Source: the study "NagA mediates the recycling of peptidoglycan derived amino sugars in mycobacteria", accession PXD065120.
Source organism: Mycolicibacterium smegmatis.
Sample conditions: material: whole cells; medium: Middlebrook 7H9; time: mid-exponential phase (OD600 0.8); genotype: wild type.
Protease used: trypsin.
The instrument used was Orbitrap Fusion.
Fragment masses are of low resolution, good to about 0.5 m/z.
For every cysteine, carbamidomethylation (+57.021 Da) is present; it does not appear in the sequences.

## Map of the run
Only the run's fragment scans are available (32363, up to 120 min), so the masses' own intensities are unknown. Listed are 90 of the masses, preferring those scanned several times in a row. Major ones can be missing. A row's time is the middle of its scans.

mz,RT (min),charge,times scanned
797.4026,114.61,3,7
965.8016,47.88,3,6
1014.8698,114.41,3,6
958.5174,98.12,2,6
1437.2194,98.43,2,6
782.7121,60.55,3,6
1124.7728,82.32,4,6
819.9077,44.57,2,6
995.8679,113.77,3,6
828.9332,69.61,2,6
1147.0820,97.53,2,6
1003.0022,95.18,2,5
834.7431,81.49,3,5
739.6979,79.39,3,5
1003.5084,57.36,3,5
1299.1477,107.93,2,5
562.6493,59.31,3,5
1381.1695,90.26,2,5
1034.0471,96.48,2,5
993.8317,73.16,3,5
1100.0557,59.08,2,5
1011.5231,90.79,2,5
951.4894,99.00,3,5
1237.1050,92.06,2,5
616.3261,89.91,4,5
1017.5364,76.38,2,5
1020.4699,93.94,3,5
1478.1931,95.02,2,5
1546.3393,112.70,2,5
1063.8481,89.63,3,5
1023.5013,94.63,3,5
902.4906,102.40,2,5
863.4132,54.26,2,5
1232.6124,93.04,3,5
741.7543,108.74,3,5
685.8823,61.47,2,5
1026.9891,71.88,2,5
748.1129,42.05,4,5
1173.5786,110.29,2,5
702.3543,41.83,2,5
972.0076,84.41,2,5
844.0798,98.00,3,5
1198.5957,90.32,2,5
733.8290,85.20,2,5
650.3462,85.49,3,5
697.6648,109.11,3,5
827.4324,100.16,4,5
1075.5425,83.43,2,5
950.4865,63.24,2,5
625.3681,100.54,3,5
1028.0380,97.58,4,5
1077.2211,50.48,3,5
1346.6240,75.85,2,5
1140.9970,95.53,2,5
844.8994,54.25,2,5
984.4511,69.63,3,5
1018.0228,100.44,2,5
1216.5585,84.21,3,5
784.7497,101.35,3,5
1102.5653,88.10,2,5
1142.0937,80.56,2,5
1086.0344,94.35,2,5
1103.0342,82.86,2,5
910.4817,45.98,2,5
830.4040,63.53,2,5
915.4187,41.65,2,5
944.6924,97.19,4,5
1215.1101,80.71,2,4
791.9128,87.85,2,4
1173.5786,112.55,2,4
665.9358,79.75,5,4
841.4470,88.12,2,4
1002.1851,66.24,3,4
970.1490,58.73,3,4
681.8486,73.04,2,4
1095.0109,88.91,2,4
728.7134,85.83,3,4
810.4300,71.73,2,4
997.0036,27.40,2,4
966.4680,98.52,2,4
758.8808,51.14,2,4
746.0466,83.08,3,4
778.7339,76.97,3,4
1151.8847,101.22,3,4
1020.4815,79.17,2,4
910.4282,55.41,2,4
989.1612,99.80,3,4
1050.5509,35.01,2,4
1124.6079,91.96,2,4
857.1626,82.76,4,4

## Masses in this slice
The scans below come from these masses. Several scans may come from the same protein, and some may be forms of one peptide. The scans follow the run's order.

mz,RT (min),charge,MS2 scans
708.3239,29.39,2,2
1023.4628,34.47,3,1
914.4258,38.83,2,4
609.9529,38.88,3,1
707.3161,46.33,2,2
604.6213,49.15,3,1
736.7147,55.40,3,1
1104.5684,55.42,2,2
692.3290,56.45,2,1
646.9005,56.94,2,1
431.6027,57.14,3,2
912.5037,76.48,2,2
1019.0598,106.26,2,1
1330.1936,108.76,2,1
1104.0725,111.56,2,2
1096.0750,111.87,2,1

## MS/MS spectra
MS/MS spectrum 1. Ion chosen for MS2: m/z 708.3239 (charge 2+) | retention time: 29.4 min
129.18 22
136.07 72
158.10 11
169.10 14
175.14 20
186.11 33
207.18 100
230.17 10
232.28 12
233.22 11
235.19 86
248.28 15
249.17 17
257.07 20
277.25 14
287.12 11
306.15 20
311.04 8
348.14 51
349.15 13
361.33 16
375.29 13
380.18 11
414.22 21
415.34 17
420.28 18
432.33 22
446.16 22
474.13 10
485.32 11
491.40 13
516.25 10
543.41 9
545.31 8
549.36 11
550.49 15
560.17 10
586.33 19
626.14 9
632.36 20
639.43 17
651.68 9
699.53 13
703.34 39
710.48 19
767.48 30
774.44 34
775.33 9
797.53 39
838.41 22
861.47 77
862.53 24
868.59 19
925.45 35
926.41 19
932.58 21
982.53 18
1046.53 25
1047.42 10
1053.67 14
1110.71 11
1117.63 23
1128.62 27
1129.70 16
Assigned peaks: 175.14: y1 +R, 549.36: y4 +NLM[+15.9949], 767.48: y6 +AM[+15.9949], 838.41: y7 +A, 925.45: y8 +S, 235.19: b2 +AY, 306.15: b3 +A, 420.28: b4 +N, 158.10: y1-NH3, 474.13: b5-NH3, 560.17: b6-H2O, 632.36: b7-NH3, 703.34: b8-NH3, 207.18: a2, 699.53: p-H2O++, 136.07: imm(Y), 926.41: y8 iso1
Interpretation: AYANASAAM[+15.9949]NLM[+15.9949]R
Probability correct: 0.99
From: Phospho-2-dehydro-3-deoxyheptonate aldolase AroG (aroG, A0R033)

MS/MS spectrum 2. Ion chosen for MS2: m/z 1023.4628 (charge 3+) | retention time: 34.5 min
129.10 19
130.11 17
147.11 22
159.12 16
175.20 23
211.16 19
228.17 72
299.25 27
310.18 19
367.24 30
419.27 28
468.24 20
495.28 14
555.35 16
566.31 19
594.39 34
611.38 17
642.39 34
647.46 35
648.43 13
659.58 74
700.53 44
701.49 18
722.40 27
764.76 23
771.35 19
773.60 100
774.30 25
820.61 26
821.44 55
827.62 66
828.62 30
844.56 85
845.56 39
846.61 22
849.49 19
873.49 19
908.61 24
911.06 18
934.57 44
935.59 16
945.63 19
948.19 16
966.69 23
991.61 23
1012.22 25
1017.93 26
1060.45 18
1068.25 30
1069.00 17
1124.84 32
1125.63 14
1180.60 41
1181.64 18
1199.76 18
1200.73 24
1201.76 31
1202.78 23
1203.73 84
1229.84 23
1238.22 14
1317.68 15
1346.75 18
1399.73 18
Assigned peaks: 147.11: y1 +K, 310.18: y2 +Y, 367.24: y3 +G, 468.24: y4 +T, 555.35: y5 +S, 642.39: y6 +S, 771.35: y7 +E, 908.61: y8 +H, 1180.60: y11 +GNT, 1317.68: y12 +H, 659.58: y12++, 773.60: y14++ +PM, 911.06: y16++ +CD, 1068.25: y18++ +WQ, 1124.84: y19++ +I, 1238.22: y21++ +QV, 228.17: b2 +VQ, 299.25: b3 +A, 594.39: b6 +TGH, 722.40: b7 +Q, 821.44: b8 +V, 934.57: b9 +I, 129.10: y1-H2O, 211.16: b2-NH3, 566.31: a6, 159.12: imm(W), 935.59: b9 iso1, 1181.64: y11 iso1
Interpretation: VQATGHQVIWQCDPMHGNTHESSTGYK
Probability correct: 0.99
From: Phospho-2-dehydro-3-deoxyheptonate aldolase AroG (aroG, A0R033)

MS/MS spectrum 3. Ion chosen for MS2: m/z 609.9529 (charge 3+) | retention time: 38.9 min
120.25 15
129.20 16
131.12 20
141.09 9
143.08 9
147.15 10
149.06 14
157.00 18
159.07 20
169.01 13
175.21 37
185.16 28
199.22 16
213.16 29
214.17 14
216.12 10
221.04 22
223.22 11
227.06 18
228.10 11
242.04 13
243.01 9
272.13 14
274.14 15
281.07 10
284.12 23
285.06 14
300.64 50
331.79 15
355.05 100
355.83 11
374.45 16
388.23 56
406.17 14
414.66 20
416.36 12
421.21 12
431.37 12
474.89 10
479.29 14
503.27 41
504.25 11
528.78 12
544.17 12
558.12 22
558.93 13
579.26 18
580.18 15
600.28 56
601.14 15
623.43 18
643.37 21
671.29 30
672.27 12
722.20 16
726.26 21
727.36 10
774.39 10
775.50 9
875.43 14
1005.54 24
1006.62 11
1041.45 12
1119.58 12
Assigned peaks: 175.21: y1 +R, 159.07: y3++ +AA, 388.23: y4 +A, 503.27: y5 +D, 600.28: y6 +P, 300.64: y6++, 671.29: y7 +A, 875.43: y9 +GF, 726.26: b6, 579.26: b5 or b10++, 504.25: y5 iso1, 601.14: y6 iso1, 672.27: y7 iso1, 727.36: b6 iso1
Interpretation: SYRGDM[+15.9949]INGFAPDAAAR
Probability correct: 0.99
From: Phospho-2-dehydro-3-deoxyheptonate aldolase AroG (aroG, A0R033)

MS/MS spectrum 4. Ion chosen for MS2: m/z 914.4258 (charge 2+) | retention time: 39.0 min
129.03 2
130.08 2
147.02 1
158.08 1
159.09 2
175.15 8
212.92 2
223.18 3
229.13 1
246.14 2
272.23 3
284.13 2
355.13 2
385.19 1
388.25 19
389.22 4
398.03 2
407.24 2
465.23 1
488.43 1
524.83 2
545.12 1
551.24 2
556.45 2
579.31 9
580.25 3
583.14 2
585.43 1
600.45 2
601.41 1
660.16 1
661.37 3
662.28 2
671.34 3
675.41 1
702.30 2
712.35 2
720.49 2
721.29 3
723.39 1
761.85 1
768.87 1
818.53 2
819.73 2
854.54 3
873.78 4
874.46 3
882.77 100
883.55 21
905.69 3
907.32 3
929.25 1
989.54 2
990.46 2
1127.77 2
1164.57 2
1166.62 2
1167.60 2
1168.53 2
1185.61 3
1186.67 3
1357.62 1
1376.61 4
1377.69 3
The same neutral mass as scan 3, at another charge and at about the same time. Recurring here: that scan's y1, y4, y6 and y7.
Assigned peaks: 175.15: y1 +R, 246.14: y2 +A, 388.25: y4 +AA, 600.45: y6 +PD, 671.34: y7 +A, 989.54: y10 +NGF, 407.24: b3 +SYR, 579.31: b5 +GD, 223.18: a2, 905.69: p-H2O++, 580.25: b5 iso1, 990.46: y10 iso1
Interpretation: SYRGDM[+15.9949]INGFAPDAAAR
Probability correct: 0.99
From: Phospho-2-dehydro-3-deoxyheptonate aldolase AroG (aroG, A0R033)

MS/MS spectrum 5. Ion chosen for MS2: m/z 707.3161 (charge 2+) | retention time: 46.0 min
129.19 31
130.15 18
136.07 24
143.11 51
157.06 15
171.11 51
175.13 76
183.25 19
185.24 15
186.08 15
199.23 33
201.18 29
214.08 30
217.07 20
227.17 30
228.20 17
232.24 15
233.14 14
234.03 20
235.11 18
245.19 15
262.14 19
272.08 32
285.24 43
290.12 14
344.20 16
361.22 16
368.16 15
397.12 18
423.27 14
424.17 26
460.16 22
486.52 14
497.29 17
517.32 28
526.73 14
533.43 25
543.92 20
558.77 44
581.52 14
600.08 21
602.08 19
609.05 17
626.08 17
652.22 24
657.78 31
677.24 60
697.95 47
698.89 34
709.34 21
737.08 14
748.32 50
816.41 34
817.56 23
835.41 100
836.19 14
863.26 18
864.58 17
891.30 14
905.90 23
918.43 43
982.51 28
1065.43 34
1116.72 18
Assigned peaks: 175.13: y1 +R, 290.12: y2 +D, 361.22: y3 +A, 460.16: y4 +V, 517.32: y5 +G, 677.24: y6 +C, 748.32: y7 +A, 835.41: y8 +S, 982.51: y9 +M[+15.9949], 171.11: b2 +GL, 285.24: b3 +N, 157.06: y1-H2O, 344.20: y3-NH3, 143.11: a2, 709.34: a7
Interpretation: GLNFM[+15.9949]SACGVADR
Probability correct: 0.99
From: Phospho-2-dehydro-3-deoxyheptonate aldolase AroG (aroG, A0R033)

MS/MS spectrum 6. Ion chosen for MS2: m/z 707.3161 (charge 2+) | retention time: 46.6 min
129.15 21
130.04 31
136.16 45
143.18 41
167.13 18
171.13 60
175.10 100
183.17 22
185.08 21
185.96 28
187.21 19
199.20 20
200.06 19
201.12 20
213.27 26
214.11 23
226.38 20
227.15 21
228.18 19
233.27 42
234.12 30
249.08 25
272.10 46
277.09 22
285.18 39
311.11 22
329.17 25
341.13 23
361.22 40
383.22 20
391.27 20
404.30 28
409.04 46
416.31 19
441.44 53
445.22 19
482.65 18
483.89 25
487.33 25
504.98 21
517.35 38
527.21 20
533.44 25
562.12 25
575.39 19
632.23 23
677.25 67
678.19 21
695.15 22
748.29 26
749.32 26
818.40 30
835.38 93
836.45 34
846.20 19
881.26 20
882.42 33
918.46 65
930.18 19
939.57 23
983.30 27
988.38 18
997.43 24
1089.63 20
The same precursor as scan 5. Recurring here: that scan's b2, b3, y1, y3, y5, y6, y7 and y8.
Assigned peaks: 175.10: y1 +R, 361.22: y3 +AD, 517.35: y5 +GV, 677.25: y6 +C, 748.29: y7 +A, 835.38: y8 +S, 171.13: b2 +GL, 285.18: b3 +N, 272.10: y2-H2O, 143.18: a2, 404.30: a4, 678.19: y6 iso1, 836.45: y8 iso1
Interpretation: GLNFM[+15.9949]SACGVADR
Probability correct: 0.99
From: Phospho-2-dehydro-3-deoxyheptonate aldolase AroG (aroG, A0R033)

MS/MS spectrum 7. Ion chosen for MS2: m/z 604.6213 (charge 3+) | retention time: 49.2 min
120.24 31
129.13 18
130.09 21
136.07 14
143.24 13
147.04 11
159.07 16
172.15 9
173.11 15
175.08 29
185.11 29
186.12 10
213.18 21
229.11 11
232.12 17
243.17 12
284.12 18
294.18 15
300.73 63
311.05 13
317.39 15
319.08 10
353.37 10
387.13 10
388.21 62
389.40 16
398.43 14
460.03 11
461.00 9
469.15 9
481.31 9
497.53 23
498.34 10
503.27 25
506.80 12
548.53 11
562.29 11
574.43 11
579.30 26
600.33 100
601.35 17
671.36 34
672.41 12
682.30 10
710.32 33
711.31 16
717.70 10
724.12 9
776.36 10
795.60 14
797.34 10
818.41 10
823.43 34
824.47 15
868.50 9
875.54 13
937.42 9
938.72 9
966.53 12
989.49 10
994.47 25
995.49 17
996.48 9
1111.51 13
Relative to scan 3, this peptide measures about 15.99 Da lighter. Shared peaks include scan 3's y1, y4, y5, y6, y6++, y7 and y9. Moved by the same mass: that scan's b6 to 710.32.
Assigned peaks: 175.08: y1 +R, 388.21: y4 +AAA, 503.27: y5 +D, 600.33: y6 +P, 300.73: y6++, 671.36: y7 +A, 818.41: y8 +F, 875.54: y9 +G, 989.49: y10 +N, 579.30: b5, 710.32: b6 +M, 823.43: b7 +I, 937.42: b8 +N, 469.15: b8++, 994.47: b9 +G, 229.11: y2-NH3, 682.30: a6, 562.29: b5-NH3 or b10-H2O++, 120.24: imm(F), 136.07: imm(Y), 389.40: y4 iso1, 601.35: y6 iso1, 672.41: y7 iso1, 711.31: b6 iso1, 824.47: b7 iso1, 995.49: b9 iso1
Interpretation: SYRGDMINGFAPDAAAR
Probability correct: 0.99
From: Phospho-2-dehydro-3-deoxyheptonate aldolase AroG (aroG, A0R033)

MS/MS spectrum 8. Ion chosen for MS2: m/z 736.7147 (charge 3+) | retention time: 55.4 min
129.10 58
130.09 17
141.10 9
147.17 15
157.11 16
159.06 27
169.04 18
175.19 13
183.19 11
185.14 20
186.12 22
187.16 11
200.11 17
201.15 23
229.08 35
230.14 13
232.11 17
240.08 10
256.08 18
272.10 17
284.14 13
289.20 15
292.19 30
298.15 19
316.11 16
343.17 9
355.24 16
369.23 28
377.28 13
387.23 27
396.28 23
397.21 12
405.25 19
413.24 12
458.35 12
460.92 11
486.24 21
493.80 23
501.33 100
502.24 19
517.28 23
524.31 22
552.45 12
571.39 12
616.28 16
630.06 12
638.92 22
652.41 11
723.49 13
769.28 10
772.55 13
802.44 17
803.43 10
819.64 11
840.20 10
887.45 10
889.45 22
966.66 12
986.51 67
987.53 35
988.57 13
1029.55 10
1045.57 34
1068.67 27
Assigned peaks: 147.17: y1 +K, 289.20: y3 +AA, 501.33: y5 +PD, 616.28: y6 +D, 802.44: y7 +W, 889.45: y8 +S, 986.51: y9 +P, 493.80: y9++, 819.64: y15++, 229.08: b2 +LD, 316.11: b3 +S, 387.23: b4 +A, 571.39: b6 +LA, 966.66: b10, 129.10: y1-H2O, 298.15: b3-H2O, 369.23: b4-H2O, 201.15: a2 or y2-NH3, 159.06: imm(W), 502.24: y5 iso1, 803.43: y7 iso1, 987.53: y9 iso1
Interpretation: LDSALAKPAVQQPSWDPDAAK
Probability correct: 0.99
From: Phospho-2-dehydro-3-deoxyheptonate aldolase AroG (aroG, A0R033)

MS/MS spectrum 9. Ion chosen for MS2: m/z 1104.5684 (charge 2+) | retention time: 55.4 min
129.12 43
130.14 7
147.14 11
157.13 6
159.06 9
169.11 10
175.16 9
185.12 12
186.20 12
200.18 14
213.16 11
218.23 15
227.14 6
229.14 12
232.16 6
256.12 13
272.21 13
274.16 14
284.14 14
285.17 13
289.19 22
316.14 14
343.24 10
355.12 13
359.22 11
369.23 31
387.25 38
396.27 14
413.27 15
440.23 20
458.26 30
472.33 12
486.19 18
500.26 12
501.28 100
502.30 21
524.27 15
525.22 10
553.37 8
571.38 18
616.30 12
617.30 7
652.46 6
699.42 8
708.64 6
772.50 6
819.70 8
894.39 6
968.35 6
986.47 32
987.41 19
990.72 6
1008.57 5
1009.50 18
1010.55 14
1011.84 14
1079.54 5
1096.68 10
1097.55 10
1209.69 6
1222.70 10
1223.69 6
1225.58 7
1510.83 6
Same neutral mass as scan 8, in a different charge state and at about the same time. The peaks in common include that scan's b4, b6, y1, y3, y5, y6, y9 and y15++.
Assigned peaks: 147.14: y1 +K, 218.23: y2 +A, 289.19: y3 +A, 501.28: y5 +PD, 616.30: y6 +D, 986.47: y9 +PSW, 819.70: y15++, 990.72: y19++, 229.14: b2 +LD, 316.14: b3 +S, 387.25: b4 +A, 500.26: b5 +L, 571.38: b6 +A, 699.42: b7 +K, 1222.70: b12, 129.12: y1-H2O, 200.18: y2-H2O, 272.21: y3-NH3, 968.35: y9-H2O, 1225.58: y11-NH3, 369.23: b4-H2O, 553.37: b6-H2O, 359.22: a4, 472.33: a5, 159.06: imm(W), 502.30: y5 iso1, 987.41: y9 iso1, 1223.69: b12 iso1
Interpretation: LDSALAKPAVQQPSWDPDAAK
Probability correct: 0.99
From: Phospho-2-dehydro-3-deoxyheptonate aldolase AroG (aroG, A0R033)

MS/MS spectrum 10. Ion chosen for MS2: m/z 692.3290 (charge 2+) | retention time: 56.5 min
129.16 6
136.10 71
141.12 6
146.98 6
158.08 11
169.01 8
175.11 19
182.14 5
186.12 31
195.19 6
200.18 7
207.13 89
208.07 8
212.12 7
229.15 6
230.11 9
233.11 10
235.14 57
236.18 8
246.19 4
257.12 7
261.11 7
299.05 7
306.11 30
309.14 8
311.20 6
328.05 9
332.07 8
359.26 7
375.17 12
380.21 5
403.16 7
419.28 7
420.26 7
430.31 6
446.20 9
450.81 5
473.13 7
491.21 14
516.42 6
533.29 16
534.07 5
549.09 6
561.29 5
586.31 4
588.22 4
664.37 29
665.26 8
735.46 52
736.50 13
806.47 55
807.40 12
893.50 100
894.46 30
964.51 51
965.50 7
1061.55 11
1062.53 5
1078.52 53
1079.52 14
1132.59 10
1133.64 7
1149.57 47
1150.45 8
Relative to scan 1, the neutral mass is about 31.99 Da lighter. The peaks in common include scan 1's b2 and y1. Shifted by that mass: scan 1's y6 to 735.46, y7 to 806.47, y8 to 893.50.
Assigned peaks: 175.11: y1 +R, 419.28: y3 +LM, 533.29: y4 +N, 664.37: y5 +M, 735.46: y6 +A, 806.47: y7 +A, 893.50: y8 +S, 964.51: y9 +A, 1078.52: y10 +N, 1149.57: y11 +A, 235.14: b2 +AY, 491.21: b5 +ANA, 158.08: y1-NH3, 1132.59: y11-NH3, 403.16: b4-NH3, 561.29: b6-NH3, 207.13: a2, 306.11: y2 or b3, 1061.55: y10-NH3 or b11-NH3, 136.10: imm(Y), 665.26: y5 iso1, 736.50: y6 iso1, 807.40: y7 iso1, 894.46: y8 iso1, 1079.52: y10 iso1, 1133.64: y11-NH3 iso1, 1150.45: y11 iso1
Interpretation: AYANASAAMNLMR
Probability correct: 0.99
From: Phospho-2-dehydro-3-deoxyheptonate aldolase AroG (aroG, A0R033)

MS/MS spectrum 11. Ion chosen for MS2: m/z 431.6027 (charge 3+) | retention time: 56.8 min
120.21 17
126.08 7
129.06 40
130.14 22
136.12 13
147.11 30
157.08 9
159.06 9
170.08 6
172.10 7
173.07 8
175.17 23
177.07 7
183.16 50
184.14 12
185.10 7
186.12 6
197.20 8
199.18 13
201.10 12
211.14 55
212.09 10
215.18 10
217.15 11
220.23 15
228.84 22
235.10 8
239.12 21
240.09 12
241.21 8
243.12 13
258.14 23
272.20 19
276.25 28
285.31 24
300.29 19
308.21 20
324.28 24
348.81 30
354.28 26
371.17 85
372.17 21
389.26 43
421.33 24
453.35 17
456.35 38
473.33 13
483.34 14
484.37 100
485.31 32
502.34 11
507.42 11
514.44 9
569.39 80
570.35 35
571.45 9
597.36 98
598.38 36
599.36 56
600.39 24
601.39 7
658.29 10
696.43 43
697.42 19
Assigned peaks: 147.11: y1 +K, 276.25: y2 +E, 389.26: y3 +I, 502.34: y4 +I, 599.36: y5 +P, 300.29: y5++, 696.43: y6 +P, 348.81: y6++, 371.17: b3 +VRD, 484.37: b4 +L, 258.14: y2-H2O, 239.12: b2-NH3, 129.06: y1-H2O or b2++, 597.36: b5 or y10++, 485.31: b4 iso1, 600.39: y5 iso1, 697.42: y6 iso1
Interpretation: VRDLLPPIIEK
Probability correct: 0.99
From: Phospho-2-dehydro-3-deoxyheptonate aldolase AroG (aroG, A0R033)

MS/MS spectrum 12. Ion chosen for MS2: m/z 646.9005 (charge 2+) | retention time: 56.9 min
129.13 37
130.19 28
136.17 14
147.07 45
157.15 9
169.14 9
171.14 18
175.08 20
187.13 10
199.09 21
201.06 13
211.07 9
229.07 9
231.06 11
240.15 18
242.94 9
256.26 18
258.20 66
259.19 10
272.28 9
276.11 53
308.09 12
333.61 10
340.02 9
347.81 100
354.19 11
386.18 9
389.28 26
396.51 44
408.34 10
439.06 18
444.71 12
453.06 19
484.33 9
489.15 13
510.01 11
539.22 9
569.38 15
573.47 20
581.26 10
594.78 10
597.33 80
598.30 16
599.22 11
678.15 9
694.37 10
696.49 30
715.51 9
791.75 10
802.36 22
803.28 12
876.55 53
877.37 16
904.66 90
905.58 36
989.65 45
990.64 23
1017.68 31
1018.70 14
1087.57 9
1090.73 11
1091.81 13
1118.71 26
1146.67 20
Same neutral mass as scan 11, at another charge and at about the same time. The peaks in common include scan 11's b4, y1, y2, y3 and y6.
Assigned peaks: 147.07: y1 +K, 276.11: y2 +E, 389.28: y3 +I, 696.49: y6 +PPI, 256.26: b2 +VR, 484.33: b4 +DL, 694.37: b6 +LP, 347.81: b6++, 904.66: b8 +PI, 1017.68: b9 +I, 1146.67: b10 +E, 129.13: y1-H2O, 258.20: y2-H2O, 354.19: b3-NH3, 396.51: b7++ or y7-H2O++, 597.33: b5 or y10++, 905.58: b8 iso1, 1018.70: b9 iso1
Interpretation: VRDLLPPIIEK
Probability correct: 0.99
From: Phospho-2-dehydro-3-deoxyheptonate aldolase AroG (aroG, A0R033)

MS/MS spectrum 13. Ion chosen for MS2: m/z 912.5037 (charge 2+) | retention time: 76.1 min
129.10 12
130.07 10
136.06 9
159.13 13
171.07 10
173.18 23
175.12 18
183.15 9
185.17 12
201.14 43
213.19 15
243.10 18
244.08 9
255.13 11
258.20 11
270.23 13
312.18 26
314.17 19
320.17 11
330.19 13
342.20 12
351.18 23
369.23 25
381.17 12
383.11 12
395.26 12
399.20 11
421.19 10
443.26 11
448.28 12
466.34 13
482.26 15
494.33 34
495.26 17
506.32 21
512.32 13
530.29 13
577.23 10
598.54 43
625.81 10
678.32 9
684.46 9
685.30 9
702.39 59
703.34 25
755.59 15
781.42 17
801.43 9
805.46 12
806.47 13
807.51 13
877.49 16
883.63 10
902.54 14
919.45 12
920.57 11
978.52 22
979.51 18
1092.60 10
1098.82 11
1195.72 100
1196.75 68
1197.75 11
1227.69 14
Assigned peaks: 702.39: y6, 801.43: y7 +V, 902.54: y8 +T, 1195.72: y11 +PPV, 598.54: y11++, 201.14: b2 +TV, 314.17: b3 +L, 443.26: b4 +E, 530.29: b5 +S, 129.10: y1-H2O, 258.20: y2-H2O, 183.15: b2-H2O, 512.32: b5-H2O, 805.46: b8-H2O, 173.18: a2, 703.34: y6 iso1, 1196.75: y11 iso1
Interpretation: TVLESVPPVTVPSEIEK
Probability correct: 0.99
From: Phospho-2-dehydro-3-deoxyheptonate aldolase AroG (aroG, A0R033)

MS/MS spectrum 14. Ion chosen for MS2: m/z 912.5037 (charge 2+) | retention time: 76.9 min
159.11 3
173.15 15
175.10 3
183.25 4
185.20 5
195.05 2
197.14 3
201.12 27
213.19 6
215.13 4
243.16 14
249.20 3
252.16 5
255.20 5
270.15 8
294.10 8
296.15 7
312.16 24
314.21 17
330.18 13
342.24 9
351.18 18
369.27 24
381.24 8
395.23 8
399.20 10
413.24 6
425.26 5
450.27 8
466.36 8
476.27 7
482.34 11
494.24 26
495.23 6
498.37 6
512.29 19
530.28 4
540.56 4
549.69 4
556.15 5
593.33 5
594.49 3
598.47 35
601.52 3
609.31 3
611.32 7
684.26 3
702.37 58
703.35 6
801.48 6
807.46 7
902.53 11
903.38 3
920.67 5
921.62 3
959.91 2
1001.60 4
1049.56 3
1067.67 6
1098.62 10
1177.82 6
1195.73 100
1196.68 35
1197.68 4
The same precursor as scan 13. The peaks in common include scan 13's b2, b3, b5, y6, y7, y8, y11 and y11++.
Assigned peaks: 702.37: y6, 801.48: y7 +V, 902.53: y8 +T, 1001.60: y9 +V, 1098.62: y10 +P, 1195.73: y11 +P, 598.47: y11++, 201.12: b2 +TV, 314.21: b3 +L, 530.28: b5 +ES, 183.25: b2-H2O, 296.15: b3-H2O, 425.26: b4-H2O, 512.29: b5-H2O, 611.32: b6-H2O, 173.15: a2, 703.35: y6 iso1, 903.38: y8 iso1, 1196.68: y11 iso1
Interpretation: TVLESVPPVTVPSEIEK
Probability correct: 0.99
From: Phospho-2-dehydro-3-deoxyheptonate aldolase AroG (aroG, A0R033)

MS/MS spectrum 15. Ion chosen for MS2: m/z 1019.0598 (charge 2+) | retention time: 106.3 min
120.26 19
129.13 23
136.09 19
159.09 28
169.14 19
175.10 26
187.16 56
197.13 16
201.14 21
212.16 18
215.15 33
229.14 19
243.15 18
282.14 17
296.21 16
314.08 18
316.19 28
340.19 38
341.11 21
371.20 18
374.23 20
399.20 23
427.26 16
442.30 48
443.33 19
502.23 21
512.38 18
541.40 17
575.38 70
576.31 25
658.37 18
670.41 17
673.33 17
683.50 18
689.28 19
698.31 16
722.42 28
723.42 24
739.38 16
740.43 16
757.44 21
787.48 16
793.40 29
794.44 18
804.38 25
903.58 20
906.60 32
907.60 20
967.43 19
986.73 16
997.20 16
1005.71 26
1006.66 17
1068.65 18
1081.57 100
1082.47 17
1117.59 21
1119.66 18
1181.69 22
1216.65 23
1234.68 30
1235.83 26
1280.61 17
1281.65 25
Assigned peaks: 442.30: y4, 804.38: y8, 967.43: y9 +Y, 1068.65: y10 +T, 1181.69: y11 +L, 1280.61: y12 +V, 215.15: b2 +TL, 658.37: b6, 757.44: b7 +V, 129.13: y1-H2O, 229.14: y2-NH3, 787.48: y8-NH3, 197.13: b2-H2O, 739.38: b7-H2O, 1216.65: b11-NH3, 187.16: a2, 136.09: imm(Y), 443.33: y4 iso1
Interpretation: TLLQMAVVLTYGASM[+15.9949]PVVK
Probability correct: 0.90
From: Phospho-2-dehydro-3-deoxyheptonate aldolase AroG (aroG, A0R033)

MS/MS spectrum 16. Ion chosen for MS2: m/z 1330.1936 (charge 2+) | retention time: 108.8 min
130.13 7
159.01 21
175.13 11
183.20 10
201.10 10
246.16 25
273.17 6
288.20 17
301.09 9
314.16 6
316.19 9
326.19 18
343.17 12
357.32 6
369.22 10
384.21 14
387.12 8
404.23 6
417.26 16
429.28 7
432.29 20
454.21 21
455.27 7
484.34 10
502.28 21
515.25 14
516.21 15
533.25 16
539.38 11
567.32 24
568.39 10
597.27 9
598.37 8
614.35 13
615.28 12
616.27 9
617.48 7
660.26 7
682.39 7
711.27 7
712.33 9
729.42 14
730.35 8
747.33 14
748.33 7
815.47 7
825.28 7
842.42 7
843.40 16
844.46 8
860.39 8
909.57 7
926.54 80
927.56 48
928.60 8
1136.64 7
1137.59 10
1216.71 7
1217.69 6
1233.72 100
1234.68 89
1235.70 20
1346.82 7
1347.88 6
Assigned peaks: 175.13: y1 +R, 288.20: y2 +L, 417.26: y3 +E, 926.54: y8, 1136.64: y10 +PL, 1233.72: y11 +P, 1346.82: y12 +L, 246.16: b2 +MN, 432.29: b3 +W, 533.25: b4 +T, 747.33: b6 +VD, 860.39: b7 +I, 909.57: y8-NH3, 1216.71: y11-NH3, 516.21: b4-NH3, 614.35: b5-H2O, 729.42: b6-H2O, 842.42: b7-H2O, 843.40: b7-NH3, 404.23: a3, 515.25: b4-H2O or y4-NH3, 159.01: imm(W), 748.33: b6 iso1, 844.46: b7-NH3 iso1, 927.56: y8 iso1, 1217.69: y11-NH3 iso1, 1234.68: y11 iso1, 1347.88: y12 iso1
Interpretation: MNWTVDIPIDQLPPLPPLSDELR
Probability correct: 0.99
From: Phospho-2-dehydro-3-deoxyheptonate aldolase AroG (aroG, A0R033)

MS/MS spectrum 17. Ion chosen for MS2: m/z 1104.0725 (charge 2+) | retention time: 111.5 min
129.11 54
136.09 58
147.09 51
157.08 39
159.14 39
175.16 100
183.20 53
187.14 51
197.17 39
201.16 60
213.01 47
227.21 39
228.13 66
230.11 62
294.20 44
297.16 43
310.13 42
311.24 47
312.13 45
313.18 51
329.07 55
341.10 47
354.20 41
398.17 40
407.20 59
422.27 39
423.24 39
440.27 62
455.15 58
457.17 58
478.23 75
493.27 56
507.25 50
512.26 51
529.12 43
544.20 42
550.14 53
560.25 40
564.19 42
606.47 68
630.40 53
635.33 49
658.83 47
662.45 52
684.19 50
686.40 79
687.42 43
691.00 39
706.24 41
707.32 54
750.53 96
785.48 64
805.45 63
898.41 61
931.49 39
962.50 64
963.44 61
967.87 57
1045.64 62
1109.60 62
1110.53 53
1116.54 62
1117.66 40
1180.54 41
Assigned peaks: 550.14: y4, 750.53: y6 +AE, 962.50: y8 +LV, 1109.60: y9 +F, 1180.54: y10 +A, 228.13: b2 +LN, 329.07: b3 +T, 457.17: b4 +Q, 785.48: b7 +QSL, 1110.53: y9 iso1
Interpretation: LNTQQSLELAFLVAEM[+15.9949]LRD
Probability correct: 0.99
From: Phospho-2-dehydro-3-deoxyheptonate aldolase AroG (aroG, A0R033)

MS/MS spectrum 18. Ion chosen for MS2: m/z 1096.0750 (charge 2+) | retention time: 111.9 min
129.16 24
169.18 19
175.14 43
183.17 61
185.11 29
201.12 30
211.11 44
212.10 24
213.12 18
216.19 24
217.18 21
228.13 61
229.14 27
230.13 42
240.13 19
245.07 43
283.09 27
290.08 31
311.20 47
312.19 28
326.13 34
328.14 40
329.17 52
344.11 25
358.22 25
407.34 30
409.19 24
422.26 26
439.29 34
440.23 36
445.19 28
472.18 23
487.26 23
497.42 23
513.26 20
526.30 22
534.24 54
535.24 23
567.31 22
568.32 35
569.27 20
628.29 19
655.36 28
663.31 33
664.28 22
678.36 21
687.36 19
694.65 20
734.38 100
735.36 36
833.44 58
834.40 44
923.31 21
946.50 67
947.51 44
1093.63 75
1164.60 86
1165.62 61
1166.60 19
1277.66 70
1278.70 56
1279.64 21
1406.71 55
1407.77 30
Relative to scan 17, this peptide measures about 15.99 Da lighter. Recurring here: scan 17's b2 and b3. Shifted by that mass: that scan's y4 to 534.24, y6 to 734.38, y8 to 946.50, y9 to 1093.63, y10 to 1164.60.
Assigned peaks: 290.08: y2 +RD, 534.24: y4 +ML, 663.31: y5 +E, 734.38: y6 +A, 833.44: y7 +V, 946.50: y8 +L, 1093.63: y9 +F, 1164.60: y10 +A, 1277.66: y11 +L, 1406.71: y12 +E, 228.13: b2 +LN, 329.17: b3 +T, 211.11: b2-NH3, 311.20: b3-H2O, 439.29: b4-H2O, 440.23: b4-NH3, 567.31: b5-H2O, 568.32: b5-NH3, 655.36: b6-NH3, 535.24: y4 iso1, 735.36: y6 iso1, 947.51: y8 iso1, 1165.62: y10 iso1, 1278.70: y11 iso1, 1407.77: y12 iso1
Interpretation: LNTQQSLELAFLVAEMLRD
Probability correct: 0.99
From: Phospho-2-dehydro-3-deoxyheptonate aldolase AroG (aroG, A0R033)

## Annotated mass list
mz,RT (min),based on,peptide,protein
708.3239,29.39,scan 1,AYANASAAM[+15.9949]NLM[+15.9949]R,aroG
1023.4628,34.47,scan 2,VQATGHQVIWQCDPMHGNTHESSTGYK,aroG
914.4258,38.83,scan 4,SYRGDM[+15.9949]INGFAPDAAAR,aroG
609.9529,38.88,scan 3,SYRGDM[+15.9949]INGFAPDAAAR,aroG
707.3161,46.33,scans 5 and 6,GLNFM[+15.9949]SACGVADR,aroG
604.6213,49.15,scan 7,SYRGDMINGFAPDAAAR,aroG
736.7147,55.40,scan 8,LDSALAKPAVQQPSWDPDAAK,aroG
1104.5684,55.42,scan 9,LDSALAKPAVQQPSWDPDAAK,aroG
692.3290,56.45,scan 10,AYANASAAMNLMR,aroG
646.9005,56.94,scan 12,VRDLLPPIIEK,aroG
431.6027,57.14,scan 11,VRDLLPPIIEK,aroG
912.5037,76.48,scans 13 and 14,TVLESVPPVTVPSEIEK,aroG
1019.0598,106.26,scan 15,TLLQMAVVLTYGASM[+15.9949]PVVK,aroG
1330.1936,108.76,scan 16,MNWTVDIPIDQLPPLPPLSDELR,aroG
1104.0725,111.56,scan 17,LNTQQSLELAFLVAEM[+15.9949]LRD,aroG
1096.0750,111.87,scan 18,LNTQQSLELAFLVAEMLRD,aroG

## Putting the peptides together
- Scans 1, 2, 3, 4, 5, 6, 7, 8, 9, 10, 11, 12, 13, 14, 15, 16, 17 and 18: 10 peptides of Phospho-2-dehydro-3-deoxyheptonate aldolase AroG (aroG, A0R033). These scans cover residues 1-23, 26-46, 50-66, 105-123, 146-162, 172-184, 224-236, 345-382 and 446-464 of its 464 residues.